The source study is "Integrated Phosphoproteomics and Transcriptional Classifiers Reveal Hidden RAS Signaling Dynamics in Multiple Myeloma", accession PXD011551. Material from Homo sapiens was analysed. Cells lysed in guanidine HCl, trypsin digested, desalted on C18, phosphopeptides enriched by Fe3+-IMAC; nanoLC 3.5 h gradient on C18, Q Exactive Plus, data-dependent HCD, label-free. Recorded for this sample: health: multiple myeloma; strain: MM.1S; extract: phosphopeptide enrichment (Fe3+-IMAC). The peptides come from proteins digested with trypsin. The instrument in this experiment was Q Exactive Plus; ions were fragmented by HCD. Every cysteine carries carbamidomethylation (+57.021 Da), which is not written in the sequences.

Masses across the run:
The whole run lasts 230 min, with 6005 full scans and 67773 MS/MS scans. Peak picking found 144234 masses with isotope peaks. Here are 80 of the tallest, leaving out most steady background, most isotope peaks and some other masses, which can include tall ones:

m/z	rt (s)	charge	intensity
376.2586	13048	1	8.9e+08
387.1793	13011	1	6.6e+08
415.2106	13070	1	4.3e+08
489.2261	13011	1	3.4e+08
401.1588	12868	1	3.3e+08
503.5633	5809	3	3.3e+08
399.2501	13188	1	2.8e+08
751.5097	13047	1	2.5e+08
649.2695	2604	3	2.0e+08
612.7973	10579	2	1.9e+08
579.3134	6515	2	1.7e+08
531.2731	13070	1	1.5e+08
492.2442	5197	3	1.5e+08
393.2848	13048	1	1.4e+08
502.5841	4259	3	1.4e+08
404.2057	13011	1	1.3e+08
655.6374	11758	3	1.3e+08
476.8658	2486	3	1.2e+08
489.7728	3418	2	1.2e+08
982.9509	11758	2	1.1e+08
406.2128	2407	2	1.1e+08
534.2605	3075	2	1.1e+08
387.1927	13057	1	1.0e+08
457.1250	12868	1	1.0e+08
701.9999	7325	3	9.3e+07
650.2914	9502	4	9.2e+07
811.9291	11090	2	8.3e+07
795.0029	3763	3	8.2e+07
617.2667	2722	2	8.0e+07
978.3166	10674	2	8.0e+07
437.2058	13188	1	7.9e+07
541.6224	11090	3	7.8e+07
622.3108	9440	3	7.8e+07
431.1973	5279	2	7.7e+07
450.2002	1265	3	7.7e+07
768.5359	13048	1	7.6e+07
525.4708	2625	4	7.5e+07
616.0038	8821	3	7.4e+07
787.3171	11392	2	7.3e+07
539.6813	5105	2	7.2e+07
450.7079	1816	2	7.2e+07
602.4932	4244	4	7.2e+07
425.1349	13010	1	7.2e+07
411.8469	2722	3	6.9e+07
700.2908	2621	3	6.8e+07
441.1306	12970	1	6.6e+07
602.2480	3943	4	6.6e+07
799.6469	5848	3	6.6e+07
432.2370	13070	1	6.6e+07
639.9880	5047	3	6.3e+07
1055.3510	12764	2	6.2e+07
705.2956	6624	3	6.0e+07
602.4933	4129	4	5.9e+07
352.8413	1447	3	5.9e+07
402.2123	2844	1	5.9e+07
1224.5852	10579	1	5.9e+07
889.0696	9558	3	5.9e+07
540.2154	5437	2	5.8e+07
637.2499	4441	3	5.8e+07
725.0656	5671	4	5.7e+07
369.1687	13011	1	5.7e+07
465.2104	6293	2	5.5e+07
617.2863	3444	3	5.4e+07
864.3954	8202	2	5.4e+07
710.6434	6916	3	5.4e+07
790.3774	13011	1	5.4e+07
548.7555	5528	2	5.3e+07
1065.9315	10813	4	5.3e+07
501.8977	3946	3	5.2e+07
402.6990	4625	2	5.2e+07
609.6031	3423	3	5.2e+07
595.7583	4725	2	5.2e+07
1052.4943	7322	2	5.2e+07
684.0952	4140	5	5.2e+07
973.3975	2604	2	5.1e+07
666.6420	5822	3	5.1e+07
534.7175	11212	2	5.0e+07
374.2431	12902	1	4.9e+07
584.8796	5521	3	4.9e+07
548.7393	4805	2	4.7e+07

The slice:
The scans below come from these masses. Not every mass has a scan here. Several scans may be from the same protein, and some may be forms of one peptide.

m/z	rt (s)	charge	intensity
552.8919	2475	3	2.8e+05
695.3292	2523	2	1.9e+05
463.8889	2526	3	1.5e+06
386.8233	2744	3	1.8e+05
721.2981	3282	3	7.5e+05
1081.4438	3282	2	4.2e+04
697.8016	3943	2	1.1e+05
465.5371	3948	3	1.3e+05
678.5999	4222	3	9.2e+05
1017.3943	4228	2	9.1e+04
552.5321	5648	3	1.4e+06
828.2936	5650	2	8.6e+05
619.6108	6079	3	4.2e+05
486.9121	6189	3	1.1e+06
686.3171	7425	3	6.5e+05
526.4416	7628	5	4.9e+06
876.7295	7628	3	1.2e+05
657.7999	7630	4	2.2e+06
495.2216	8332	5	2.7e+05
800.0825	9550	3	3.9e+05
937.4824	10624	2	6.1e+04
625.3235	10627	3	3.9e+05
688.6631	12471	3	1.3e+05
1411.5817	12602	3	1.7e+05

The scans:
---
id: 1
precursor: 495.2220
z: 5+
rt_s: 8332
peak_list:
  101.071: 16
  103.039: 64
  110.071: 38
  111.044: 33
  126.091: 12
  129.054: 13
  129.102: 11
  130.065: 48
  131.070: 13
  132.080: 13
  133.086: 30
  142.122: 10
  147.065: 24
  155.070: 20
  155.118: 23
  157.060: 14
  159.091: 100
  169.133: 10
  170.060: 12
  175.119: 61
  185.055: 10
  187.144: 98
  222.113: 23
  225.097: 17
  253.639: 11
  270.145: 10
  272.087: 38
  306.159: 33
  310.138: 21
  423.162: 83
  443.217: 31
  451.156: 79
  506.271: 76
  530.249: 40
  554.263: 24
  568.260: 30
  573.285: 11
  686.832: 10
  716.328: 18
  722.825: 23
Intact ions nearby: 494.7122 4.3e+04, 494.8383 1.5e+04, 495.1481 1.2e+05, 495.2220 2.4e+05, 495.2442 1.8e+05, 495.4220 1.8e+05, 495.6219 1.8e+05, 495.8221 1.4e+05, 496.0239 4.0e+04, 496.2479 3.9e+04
Best match: T[Phospho]LDSDEERPRPAPPDWSHMR
Certainty: 0.45
Lower-ranked matches: TLDS[Phospho]DEERPRPAPPDWSHMR, 0.40
The doubt is over which residue is modified.
Peak labels under the best match:
- 110.071: H immonium
- 159.091: W immonium
- 175.119: y(1)
- 222.113: y(3)++
- 306.159: y(2)
- 310.138: y(7)+++
- 443.217: y(3)
- 530.249: y(4)
- 716.328: y(5)

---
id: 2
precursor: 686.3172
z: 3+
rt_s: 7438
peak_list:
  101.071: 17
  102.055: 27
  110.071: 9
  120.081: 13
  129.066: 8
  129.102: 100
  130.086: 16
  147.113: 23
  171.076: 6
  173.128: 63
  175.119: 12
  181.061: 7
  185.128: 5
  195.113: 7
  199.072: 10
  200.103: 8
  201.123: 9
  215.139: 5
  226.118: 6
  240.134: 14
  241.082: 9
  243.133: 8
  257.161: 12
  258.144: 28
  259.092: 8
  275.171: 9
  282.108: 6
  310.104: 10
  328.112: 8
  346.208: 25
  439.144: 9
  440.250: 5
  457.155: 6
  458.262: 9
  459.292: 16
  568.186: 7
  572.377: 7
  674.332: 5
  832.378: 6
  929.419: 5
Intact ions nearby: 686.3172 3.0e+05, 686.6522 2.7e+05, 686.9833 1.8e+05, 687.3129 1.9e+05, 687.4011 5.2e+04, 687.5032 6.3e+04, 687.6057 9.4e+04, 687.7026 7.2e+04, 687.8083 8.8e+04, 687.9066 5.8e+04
Best match: SLKESEQES[Phospho]EEEILAQK
Certainty: 0.95
Peak labels:
- 101.071: Q immonium
- 102.055: E immonium
- 129.102: y(1)-H2O
- 130.086: y(1)-NH3
- 147.113: y(1)
- 173.128: a(2)
- 201.123: b(2)
- 257.161: y(2)-H2O
- 258.144: y(2)-NH3
- 275.171: y(2)
- 346.208: y(3)
- 440.250: b(4)-H2O
- 458.262: b(4)
- 459.292: y(4)
- 572.377: y(5)
- 674.332: b(6)

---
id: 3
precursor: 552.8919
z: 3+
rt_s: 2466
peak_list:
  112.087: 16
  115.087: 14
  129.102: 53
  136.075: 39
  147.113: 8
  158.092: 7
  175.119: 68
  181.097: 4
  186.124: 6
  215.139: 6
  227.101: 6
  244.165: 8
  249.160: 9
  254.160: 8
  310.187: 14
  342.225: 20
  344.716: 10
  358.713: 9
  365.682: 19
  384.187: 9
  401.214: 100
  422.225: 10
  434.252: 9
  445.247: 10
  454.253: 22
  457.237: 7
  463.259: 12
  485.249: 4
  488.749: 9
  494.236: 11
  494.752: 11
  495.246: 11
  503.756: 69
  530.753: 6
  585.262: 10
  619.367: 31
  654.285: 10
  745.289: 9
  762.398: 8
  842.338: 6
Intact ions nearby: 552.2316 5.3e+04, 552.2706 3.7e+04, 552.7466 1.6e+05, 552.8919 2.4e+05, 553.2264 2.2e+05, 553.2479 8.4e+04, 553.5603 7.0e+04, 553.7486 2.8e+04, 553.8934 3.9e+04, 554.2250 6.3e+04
Best match: GKRPPT[Phospho]PCS[Phospho]DPER
Certainty: 0.99
Peak labels:
- 112.087: R-NH3 immonium
- 158.092: y(1)-NH3
- 175.119: y(1)
- 186.124: b(2)
- 227.101: int. PE
- 254.160: int. RP
- 310.187: b(6)-H3PO4++
- 342.225: b(3)
- 358.713: b(7)-H3PO4++
- 384.187: y(3)-NH3
- 401.214: y(3)
- 585.262: y(5)-H3PO4
- 619.367: b(6)-H3PO4
- 745.289: y(6)-H3PO4
- 842.338: y(7)-H3PO4

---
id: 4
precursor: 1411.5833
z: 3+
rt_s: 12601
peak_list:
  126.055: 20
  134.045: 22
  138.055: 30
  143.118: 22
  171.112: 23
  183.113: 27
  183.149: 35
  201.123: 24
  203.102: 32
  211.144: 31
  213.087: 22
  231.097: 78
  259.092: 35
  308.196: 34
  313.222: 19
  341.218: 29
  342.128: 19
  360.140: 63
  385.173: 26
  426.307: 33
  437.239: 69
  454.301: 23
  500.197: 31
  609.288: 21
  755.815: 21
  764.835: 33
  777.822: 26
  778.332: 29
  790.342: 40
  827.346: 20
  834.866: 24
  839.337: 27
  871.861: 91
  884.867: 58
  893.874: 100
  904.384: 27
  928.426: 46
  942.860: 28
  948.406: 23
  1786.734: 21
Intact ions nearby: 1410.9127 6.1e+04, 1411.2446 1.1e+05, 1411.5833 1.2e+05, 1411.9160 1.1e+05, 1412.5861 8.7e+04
Best match: LGLGIDEDDPTADDTSAAVTEEMPPLEGDDDTS[Phospho]RMEEVD picked at isotope +2
Certainty: 0.45
Lower-ranked matches: LGLGIDEDDPTADDTSAAVTEEMPPLEGDDDT[Phospho]SRMEEVD picked at isotope +2, 0.15
The doubt is over which residue is modified.
Peak labels under the best match:
- 134.045: y(1)
- 143.118: a(2)
- 171.112: b(2)
- 308.196: int. PPL
- 313.222: a(4)
- 341.218: b(4)
- 342.128: int. TEE-H2O
- 360.140: int. TEE
- 385.173: int. DPTA
- 426.307: a(5)
- 437.239: int. PPLE
- 454.301: b(5)
- 500.197: int. PTADD
- 609.288: int. PPLEGD
- 778.332: y(6)
- 893.874: y(16)-H3PO4++
- 928.426: b(9)
- 942.860: y(16)++
- 948.406: y(8)-H3PO4
- 1786.734: y(16)-H3PO4

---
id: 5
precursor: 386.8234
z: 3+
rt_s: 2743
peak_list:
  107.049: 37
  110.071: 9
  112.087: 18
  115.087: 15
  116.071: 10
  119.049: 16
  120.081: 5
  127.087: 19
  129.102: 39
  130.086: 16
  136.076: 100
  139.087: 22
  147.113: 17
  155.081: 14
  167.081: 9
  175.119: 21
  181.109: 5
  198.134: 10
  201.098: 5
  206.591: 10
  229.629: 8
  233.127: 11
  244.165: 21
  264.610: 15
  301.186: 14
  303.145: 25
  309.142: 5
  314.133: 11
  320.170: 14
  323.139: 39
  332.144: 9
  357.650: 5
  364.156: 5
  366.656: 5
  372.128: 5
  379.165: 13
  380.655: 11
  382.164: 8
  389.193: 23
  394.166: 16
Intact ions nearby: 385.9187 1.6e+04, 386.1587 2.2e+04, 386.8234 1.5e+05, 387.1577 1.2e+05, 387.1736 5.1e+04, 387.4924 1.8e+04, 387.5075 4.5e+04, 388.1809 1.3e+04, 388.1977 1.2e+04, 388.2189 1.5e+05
Best match: RY[Phospho]NINY[Phospho]R
Certainty: 0.35
Peak labels:
- 112.087: R-NH3 immonium
- 136.076: Y immonium
- 175.119: y(1)
- 314.133: b(4)++
- 323.139: y(4)++

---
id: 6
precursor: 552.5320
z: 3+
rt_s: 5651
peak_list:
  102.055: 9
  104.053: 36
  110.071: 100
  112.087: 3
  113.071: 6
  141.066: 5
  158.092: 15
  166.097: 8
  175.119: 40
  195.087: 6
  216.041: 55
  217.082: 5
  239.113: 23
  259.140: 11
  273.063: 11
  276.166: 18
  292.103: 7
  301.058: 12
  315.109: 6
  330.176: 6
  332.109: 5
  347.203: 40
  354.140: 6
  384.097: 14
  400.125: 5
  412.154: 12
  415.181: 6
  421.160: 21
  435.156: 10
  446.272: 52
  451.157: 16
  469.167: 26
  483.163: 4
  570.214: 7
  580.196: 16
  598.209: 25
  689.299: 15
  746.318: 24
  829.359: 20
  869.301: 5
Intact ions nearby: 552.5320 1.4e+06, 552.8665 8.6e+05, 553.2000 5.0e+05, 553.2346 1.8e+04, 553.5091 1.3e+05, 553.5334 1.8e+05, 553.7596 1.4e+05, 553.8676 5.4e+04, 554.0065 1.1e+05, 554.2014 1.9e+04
Best match: HTDDEMT[Phospho]GY[Phospho]VATR
Certainty: 0.99
Peak labels:
- 102.055: E immonium
- 104.053: M immonium
- 110.071: H immonium
- 112.087: R-NH3 immonium
- 158.092: y(1)-NH3
- 175.119: y(1)
- 216.041: Y(ph) immonium
- 217.082: int. TD
- 239.113: b(2)
- 259.140: y(2)-NH3
- 273.063: int. GY[Phospho]-CO
- 276.166: y(2)
- 301.058: int. GY[Phospho]
- 330.176: y(3)-NH3
- 332.109: int. TDD
- 347.203: y(3)
- 354.140: b(3)
- 400.125: int. GY[Phospho]V
- 415.181: y(7)-H3PO4++
- 435.156: b(8)-H3PO4++
- 446.272: y(4)
- 451.157: b(4)-H2O
- 469.167: b(4)
- 570.214: a(5)
- 580.196: b(5)-H2O
- 598.209: b(5)
- 689.299: y(5)
- 746.318: y(6)
- 829.359: y(7)-H3PO4
- 869.301: b(8)-H3PO4

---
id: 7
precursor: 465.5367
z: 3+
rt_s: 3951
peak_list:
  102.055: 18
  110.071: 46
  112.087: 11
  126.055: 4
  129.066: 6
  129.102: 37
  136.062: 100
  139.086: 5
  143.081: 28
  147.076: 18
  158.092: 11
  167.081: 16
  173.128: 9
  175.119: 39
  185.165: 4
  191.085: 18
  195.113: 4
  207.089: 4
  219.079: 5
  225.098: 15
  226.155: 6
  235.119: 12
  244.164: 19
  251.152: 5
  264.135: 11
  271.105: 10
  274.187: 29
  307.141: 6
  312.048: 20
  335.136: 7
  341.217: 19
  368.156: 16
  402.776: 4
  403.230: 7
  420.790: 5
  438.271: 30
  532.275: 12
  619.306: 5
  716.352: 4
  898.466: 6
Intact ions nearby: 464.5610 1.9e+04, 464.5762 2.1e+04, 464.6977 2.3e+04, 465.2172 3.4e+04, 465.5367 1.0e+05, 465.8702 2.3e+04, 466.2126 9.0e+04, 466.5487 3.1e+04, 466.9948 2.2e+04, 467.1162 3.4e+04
Best match: SSSHLS[Phospho]PSEEVR
Certainty: 0.90
Peak labels:
- 102.055: E immonium
- 110.071: H immonium
- 112.087: R-NH3 immonium
- 147.076: a(2)
- 158.092: y(1)-NH3
- 175.119: y(1)
- 274.187: y(2)
- 403.230: y(3)
- 532.275: y(4)
- 619.306: y(5)
- 716.352: y(6)
- 898.466: y(8)-H3PO4

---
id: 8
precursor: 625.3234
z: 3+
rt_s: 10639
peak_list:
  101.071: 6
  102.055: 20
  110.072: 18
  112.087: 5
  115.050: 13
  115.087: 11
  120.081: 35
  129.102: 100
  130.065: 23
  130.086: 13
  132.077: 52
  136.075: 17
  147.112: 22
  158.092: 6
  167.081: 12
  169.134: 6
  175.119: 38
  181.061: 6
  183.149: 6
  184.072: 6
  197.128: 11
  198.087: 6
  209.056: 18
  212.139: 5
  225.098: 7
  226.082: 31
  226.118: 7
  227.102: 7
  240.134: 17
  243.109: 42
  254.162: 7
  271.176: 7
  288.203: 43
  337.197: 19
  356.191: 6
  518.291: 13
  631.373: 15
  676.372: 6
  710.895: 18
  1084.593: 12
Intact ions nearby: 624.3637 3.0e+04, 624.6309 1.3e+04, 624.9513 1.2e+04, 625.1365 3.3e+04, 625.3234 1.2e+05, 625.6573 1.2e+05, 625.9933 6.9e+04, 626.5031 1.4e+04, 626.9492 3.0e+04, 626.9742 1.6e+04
Best match: NQIPRT[Phospho]PENLITEIR
Certainty: 0.99
Peak labels:
- 101.071: Q immonium
- 102.055: E immonium
- 112.087: R-NH3 immonium
- 158.092: y(1)-NH3
- 175.119: y(1)
- 225.098: b(2)-H2O
- 226.082: b(2)-NH3
- 243.109: b(2)
- 271.176: y(2)-NH3
- 288.203: y(2)
- 356.191: b(3)
- 518.291: y(4)
- 631.373: y(5)
- 710.895: y(12)-H3PO4++
- 1084.593: y(9)

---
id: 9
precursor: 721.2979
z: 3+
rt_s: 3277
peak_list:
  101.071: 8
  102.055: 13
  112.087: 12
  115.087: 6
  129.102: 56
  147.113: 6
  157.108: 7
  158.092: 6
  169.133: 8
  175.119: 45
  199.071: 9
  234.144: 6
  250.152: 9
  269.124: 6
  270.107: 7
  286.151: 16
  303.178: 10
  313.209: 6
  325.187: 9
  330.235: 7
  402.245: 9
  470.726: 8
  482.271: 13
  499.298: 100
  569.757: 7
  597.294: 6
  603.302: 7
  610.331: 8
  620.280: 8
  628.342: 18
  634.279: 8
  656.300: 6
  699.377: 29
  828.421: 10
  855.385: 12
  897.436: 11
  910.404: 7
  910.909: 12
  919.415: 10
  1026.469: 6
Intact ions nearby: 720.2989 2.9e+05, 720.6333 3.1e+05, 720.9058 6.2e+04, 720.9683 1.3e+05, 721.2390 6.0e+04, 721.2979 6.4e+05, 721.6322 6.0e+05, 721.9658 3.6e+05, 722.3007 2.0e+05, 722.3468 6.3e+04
Best match: KQAREES[Phospho]EES[Phospho]EAEPVQR
Certainty: 0.99
Peak labels:
- 101.071: Q immonium
- 102.055: E immonium
- 112.087: R-NH3 immonium
- 157.108: y(1)-H2O
- 158.092: y(1)-NH3
- 175.119: y(1)
- 250.152: y(4)++
- 286.151: y(2)-NH3
- 303.178: y(2)
- 325.187: int. PVQ
- 402.245: y(3)
- 470.726: b(8)-H3PO4++
- 482.271: y(4)-NH3
- 499.298: y(4)
- 610.331: y(5)-H2O
- 628.342: y(5)
- 699.377: y(6)
- 828.421: y(7)
- 897.436: y(8)-H3PO4

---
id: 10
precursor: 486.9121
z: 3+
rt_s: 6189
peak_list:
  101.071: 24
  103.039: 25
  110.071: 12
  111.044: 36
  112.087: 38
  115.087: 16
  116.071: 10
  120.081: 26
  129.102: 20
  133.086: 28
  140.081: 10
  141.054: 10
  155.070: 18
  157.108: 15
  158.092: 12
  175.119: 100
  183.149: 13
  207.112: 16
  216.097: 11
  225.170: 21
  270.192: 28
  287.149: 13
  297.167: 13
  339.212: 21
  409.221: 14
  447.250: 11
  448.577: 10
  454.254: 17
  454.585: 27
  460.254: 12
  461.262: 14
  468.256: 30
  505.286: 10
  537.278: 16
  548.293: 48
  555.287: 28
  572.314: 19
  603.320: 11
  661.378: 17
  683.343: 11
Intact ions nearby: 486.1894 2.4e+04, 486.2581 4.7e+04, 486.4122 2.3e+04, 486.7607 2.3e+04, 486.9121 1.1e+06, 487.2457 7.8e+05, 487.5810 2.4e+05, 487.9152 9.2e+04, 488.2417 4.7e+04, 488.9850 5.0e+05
Best match: RLS[Phospho]ESQLSFRR
Certainty: 0.98
Peak labels:
- 101.071: Q immonium
- 112.087: R-NH3 immonium
- 120.081: F immonium
- 157.108: y(1)-H2O
- 158.092: y(1)-NH3
- 175.119: y(1)
- 216.097: int. SQ
- 270.192: b(2)
- 339.212: b(3)-H3PO4
- 447.250: y(7)++
- 454.254: p-H3PO4+++
- 454.585: p-H3PO4+++ iso1
- 461.262: y(3)-NH3
- 468.256: b(4)-H3PO4
- 548.293: y(4)-NH3
- 555.287: b(5)-H3PO4
- 661.378: y(5)-NH3
- 683.343: b(6)-H3PO4

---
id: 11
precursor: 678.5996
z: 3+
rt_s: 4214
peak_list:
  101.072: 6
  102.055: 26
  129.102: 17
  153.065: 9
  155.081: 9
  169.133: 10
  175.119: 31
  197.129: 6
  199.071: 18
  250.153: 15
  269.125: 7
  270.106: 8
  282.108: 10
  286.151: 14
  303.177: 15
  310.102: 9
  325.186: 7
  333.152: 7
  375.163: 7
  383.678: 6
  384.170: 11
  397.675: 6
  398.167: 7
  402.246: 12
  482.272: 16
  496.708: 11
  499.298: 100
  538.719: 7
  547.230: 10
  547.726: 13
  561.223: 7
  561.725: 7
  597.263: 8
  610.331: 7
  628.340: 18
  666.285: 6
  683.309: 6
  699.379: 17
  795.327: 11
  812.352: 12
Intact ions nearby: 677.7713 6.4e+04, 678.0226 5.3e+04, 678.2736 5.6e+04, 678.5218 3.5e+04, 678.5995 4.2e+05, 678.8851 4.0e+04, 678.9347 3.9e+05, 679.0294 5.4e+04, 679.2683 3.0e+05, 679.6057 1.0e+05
Relative to scan 9, the neutral mass is about 128.09 Da lighter. Shared peaks include scan 9's y(1), y(2), y(3), y(4), y(4)++, y(5) and y(6).
Best match: QAREES[Phospho]EES[Phospho]EAEPVQR
Certainty: 0.99
Peak labels:
- 101.072: a(1)
- 102.055: E immonium
- 169.133: int. PV-CO
- 175.119: y(1)
- 197.129: int. PV
- 250.153: y(4)++
- 286.151: y(2)-NH3
- 303.177: y(2)
- 325.186: int. PVQ
- 402.246: y(3)
- 482.272: y(4)-NH3
- 499.298: y(4)
- 597.263: b(5)-NH3
- 610.331: y(5)-H2O
- 628.340: y(5)
- 683.309: b(6)-H3PO4
- 699.379: y(6)
- 812.352: b(7)-H3PO4

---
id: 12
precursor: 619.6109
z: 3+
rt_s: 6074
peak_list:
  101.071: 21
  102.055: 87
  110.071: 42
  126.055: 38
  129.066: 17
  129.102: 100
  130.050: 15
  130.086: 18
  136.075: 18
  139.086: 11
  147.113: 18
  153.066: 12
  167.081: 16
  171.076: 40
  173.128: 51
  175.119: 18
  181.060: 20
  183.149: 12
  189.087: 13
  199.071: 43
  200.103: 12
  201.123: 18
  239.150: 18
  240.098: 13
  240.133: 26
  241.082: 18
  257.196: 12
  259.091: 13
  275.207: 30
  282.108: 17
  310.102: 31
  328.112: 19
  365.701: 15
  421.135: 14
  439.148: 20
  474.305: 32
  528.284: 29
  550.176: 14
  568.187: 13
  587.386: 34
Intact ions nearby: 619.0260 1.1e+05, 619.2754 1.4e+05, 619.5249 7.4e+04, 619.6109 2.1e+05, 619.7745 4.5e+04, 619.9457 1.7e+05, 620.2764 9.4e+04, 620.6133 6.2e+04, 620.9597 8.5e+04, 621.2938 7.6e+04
Best match: ES[Phospho]EQESEEEILAQKK
Certainty: 0.50
Lower-ranked matches: ESEQES[Phospho]EEEILAQKK, 0.35
The doubt is over which residue is modified.
Peak labels under the best match:
- 101.071: Q immonium
- 102.055: a(1)
- 129.102: y(1)-H2O
- 130.086: y(1)-NH3
- 147.113: y(1)
- 199.071: b(2)-H3PO4
- 257.196: y(2)-H2O
- 275.207: y(2)
- 328.112: b(3)-H3PO4
- 474.305: y(4)
- 587.386: y(5)

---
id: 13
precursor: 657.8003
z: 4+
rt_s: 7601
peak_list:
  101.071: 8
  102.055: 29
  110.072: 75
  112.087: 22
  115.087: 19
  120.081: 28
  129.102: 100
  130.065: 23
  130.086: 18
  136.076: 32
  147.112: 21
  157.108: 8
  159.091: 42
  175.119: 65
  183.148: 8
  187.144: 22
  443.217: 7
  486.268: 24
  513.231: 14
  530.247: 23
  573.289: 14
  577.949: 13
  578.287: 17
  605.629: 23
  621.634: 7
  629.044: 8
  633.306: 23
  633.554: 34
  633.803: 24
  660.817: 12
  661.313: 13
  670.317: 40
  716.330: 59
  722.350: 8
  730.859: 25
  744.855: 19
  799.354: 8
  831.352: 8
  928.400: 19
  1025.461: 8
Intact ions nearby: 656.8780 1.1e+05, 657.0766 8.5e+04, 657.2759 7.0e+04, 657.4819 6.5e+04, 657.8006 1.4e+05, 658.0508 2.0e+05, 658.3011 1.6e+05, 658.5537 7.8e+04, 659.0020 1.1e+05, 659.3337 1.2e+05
Best match: RTLDS[Phospho]DEERPRPAPPDWSHMR
Certainty: 0.95
Lower-ranked matches: RT[Phospho]LDSDEERPRPAPPDWSHMR, 0.05
The doubt is over which residue is modified.
Peak labels under the best match:
- 102.055: E immonium
- 110.072: H immonium
- 112.087: R-NH3 immonium
- 157.108: y(1)-H2O
- 159.091: W immonium
- 175.119: y(1)
- 443.217: y(3)
- 486.268: b(4)
- 513.231: y(8)++
- 530.247: y(4)
- 577.949: y(14)+++
- 578.287: y(14)+++ iso1
- 633.306: p-H3PO4++++
- 633.554: p-H3PO4++++ iso1
- 633.803: p-H3PO4++++ iso2
- 670.317: b(6)-H3PO4
- 716.330: y(5)
- 799.354: b(7)-H3PO4
- 831.352: y(6)
- 928.400: y(7)
- 1025.461: y(8)

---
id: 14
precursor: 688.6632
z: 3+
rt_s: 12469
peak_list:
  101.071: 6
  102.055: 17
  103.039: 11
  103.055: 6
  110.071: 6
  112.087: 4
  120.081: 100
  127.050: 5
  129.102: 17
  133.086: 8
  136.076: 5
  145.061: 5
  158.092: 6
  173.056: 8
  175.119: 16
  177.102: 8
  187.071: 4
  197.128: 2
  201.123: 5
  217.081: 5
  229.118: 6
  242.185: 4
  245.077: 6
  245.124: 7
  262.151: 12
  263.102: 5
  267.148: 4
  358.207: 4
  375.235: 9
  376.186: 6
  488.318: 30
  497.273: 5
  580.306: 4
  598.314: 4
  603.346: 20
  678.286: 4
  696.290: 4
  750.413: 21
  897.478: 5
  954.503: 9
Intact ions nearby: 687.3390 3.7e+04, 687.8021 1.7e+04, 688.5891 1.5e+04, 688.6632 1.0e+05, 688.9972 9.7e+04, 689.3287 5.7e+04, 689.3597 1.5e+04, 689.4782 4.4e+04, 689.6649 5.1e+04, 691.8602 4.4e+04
Best match: KIS[Phospho]ADTIGDEGFFDLLSR
Certainty: 0.95
Peak labels:
- 102.055: E immonium
- 112.087: R-NH3 immonium
- 120.081: F immonium
- 145.061: int. GD-CO
- 158.092: y(1)-NH3
- 173.056: int. GD
- 175.119: y(1)
- 187.071: int. AD
- 201.123: int. LS
- 217.081: int. DT
- 229.118: int. DL
- 242.185: b(2)
- 245.077: int. DE
- 245.124: y(2)-NH3
- 262.151: y(2)
- 263.102: int. FD
- 358.207: y(3)-NH3
- 375.235: y(3)
- 376.186: int. FDL
- 488.318: y(4)
- 497.273: b(5)-H3PO4
- 598.314: b(6)-H3PO4
- 603.346: y(5)
- 678.286: b(6)-H2O
- 696.290: b(6)
- 750.413: y(6)
- 897.478: y(7)
- 954.503: y(8)

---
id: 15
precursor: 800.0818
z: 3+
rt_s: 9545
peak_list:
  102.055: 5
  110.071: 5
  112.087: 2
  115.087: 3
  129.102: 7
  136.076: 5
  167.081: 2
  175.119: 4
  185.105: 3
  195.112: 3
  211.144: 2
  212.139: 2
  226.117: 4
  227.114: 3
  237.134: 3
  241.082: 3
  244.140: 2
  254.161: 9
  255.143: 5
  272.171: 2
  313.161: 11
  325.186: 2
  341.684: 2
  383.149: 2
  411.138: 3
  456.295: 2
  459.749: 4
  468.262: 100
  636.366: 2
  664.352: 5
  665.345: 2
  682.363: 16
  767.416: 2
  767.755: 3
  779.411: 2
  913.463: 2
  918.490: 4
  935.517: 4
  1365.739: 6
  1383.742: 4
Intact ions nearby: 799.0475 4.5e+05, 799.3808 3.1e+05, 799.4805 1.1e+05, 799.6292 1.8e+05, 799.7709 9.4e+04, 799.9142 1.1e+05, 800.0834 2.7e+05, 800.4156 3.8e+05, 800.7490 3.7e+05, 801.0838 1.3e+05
Best match: SRS[Phospho]PLLVTVVESDPRPQGQPR
Certainty: 0.90
Peak labels:
- 102.055: E immonium
- 112.087: R-NH3 immonium
- 175.119: y(1)
- 211.144: int. PL
- 226.117: int. PQ
- 227.114: b(2)-NH3
- 244.140: b(2)
- 254.161: y(2)-H2O
- 255.143: y(2)-NH3
- 272.171: y(2)
- 313.161: b(3)-H3PO4
- 341.684: y(6)++
- 411.138: b(3)
- 459.749: y(8)-NH3++
- 468.262: y(8)++
- 664.352: int. PRPQGQ
- 682.363: y(6)
- 767.416: p-H3PO4+++
- 767.755: p-H3PO4+++ iso1
- 918.490: y(8)-NH3
- 935.517: y(8)
- 1365.739: b(13)-H3PO4

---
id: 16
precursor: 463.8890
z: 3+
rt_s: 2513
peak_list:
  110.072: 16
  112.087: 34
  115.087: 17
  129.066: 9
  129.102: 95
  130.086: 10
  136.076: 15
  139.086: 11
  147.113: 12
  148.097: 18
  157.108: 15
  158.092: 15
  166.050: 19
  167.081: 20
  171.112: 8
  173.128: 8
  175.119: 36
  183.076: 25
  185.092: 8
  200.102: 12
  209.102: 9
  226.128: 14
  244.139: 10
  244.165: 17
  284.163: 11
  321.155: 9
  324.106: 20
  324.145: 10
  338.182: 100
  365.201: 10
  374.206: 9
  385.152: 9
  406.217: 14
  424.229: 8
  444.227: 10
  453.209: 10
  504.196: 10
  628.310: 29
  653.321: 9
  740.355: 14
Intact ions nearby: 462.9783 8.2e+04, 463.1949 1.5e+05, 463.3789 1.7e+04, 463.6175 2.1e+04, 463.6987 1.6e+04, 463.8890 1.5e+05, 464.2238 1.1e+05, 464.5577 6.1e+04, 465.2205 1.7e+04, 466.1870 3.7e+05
Best match: RS[Phospho]PTKSSLDYR
Certainty: 0.95
Peak labels:
- 112.087: R-NH3 immonium
- 136.076: Y immonium
- 157.108: y(1)-H2O
- 158.092: y(1)-NH3
- 175.119: y(1)
- 226.128: b(2)-H3PO4
- 321.155: y(2)-NH3
- 324.106: b(2)
- 338.182: y(2)
- 424.229: b(4)-H3PO4
- 453.209: y(3)
- 504.196: b(4)-H2O
- 653.321: y(5)
- 740.355: y(6)

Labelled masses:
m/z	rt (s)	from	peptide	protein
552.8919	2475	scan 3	GKRPPT[Phospho]PCS[Phospho]DPER	HIRIP3
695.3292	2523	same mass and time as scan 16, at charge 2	RS[Phospho]PTKSSLDYR	RBM14
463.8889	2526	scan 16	RS[Phospho]PTKSSLDYR	RBM14
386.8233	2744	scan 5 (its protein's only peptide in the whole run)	RY[Phospho]NINY[Phospho]R (only a guess)	TFEC, if the peptide is right (rests on one peptide)
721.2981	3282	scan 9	KQAREES[Phospho]EES[Phospho]EAEPVQR	HIRIP3
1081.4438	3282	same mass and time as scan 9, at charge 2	KQAREES[Phospho]EES[Phospho]EAEPVQR	HIRIP3
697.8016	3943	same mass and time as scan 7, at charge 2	SSSHLS[Phospho]PSEEVR	TASOR2
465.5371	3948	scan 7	SSSHLS[Phospho]PSEEVR	TASOR2
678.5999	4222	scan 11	QAREES[Phospho]EES[Phospho]EAEPVQR	HIRIP3
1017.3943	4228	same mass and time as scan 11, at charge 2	QAREES[Phospho]EES[Phospho]EAEPVQR	HIRIP3
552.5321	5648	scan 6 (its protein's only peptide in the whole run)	HTDDEMT[Phospho]GY[Phospho]VATR	MAPK14 (rests on one peptide)
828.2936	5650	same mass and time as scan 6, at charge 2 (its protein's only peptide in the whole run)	HTDDEMT[Phospho]GY[Phospho]VATR	MAPK14 (rests on one peptide)
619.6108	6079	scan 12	ES[Phospho]EQESEEEILAQKK (site uncertain)	HIRIP3
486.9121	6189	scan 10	RLS[Phospho]ESQLSFRR	RBM14
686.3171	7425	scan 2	SLKESEQES[Phospho]EEEILAQK	HIRIP3
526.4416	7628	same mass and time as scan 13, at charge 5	RTLDS[Phospho]DEERPRPAPPDWSHMR (site uncertain)	HIRIP3
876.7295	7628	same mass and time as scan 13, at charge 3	RTLDS[Phospho]DEERPRPAPPDWSHMR (site uncertain)	HIRIP3
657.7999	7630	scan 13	RTLDS[Phospho]DEERPRPAPPDWSHMR (site uncertain)	HIRIP3
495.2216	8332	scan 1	T[Phospho]LDSDEERPRPAPPDWSHMR (site uncertain)	HIRIP3
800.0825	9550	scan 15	SRS[Phospho]PLLVTVVESDPRPQGQPR	TASOR2
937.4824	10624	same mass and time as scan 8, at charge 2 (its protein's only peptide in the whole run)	NQIPRT[Phospho]PENLITEIR	HAUS6 (rests on one peptide)
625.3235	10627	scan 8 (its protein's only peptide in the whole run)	NQIPRT[Phospho]PENLITEIR	HAUS6 (rests on one peptide)
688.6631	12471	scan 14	KIS[Phospho]ADTIGDEGFFDLLSR	GPSM2
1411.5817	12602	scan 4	LGLGIDEDDPTADDTSAAVTEEMPPLEGDDDTS[Phospho]RMEEVD picked at isotope +2 (only a guess)	HSP90AA1, if the peptide is right

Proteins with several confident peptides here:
- Scans 1, 2, 3, 9, 11, 12 and 13: 7 peptides of HIRA-interacting protein 3 (HIRIP3, Q9BW71). These scans cover residues 79-91, 190-206, 219-236 and 526-546 of its 556 residues.
- Scans 7 and 15: 2 peptides of Protein TASOR 2 (TASOR2, Q5VWN6). These scans cover residues 1167-1178 and 2035-2055 of its 2430 residues.
- Scans 10 and 16: 2 peptides of RNA-binding protein 14 (RBM14, Q96PK6). These scans cover residues 616-636 of its 669 residues.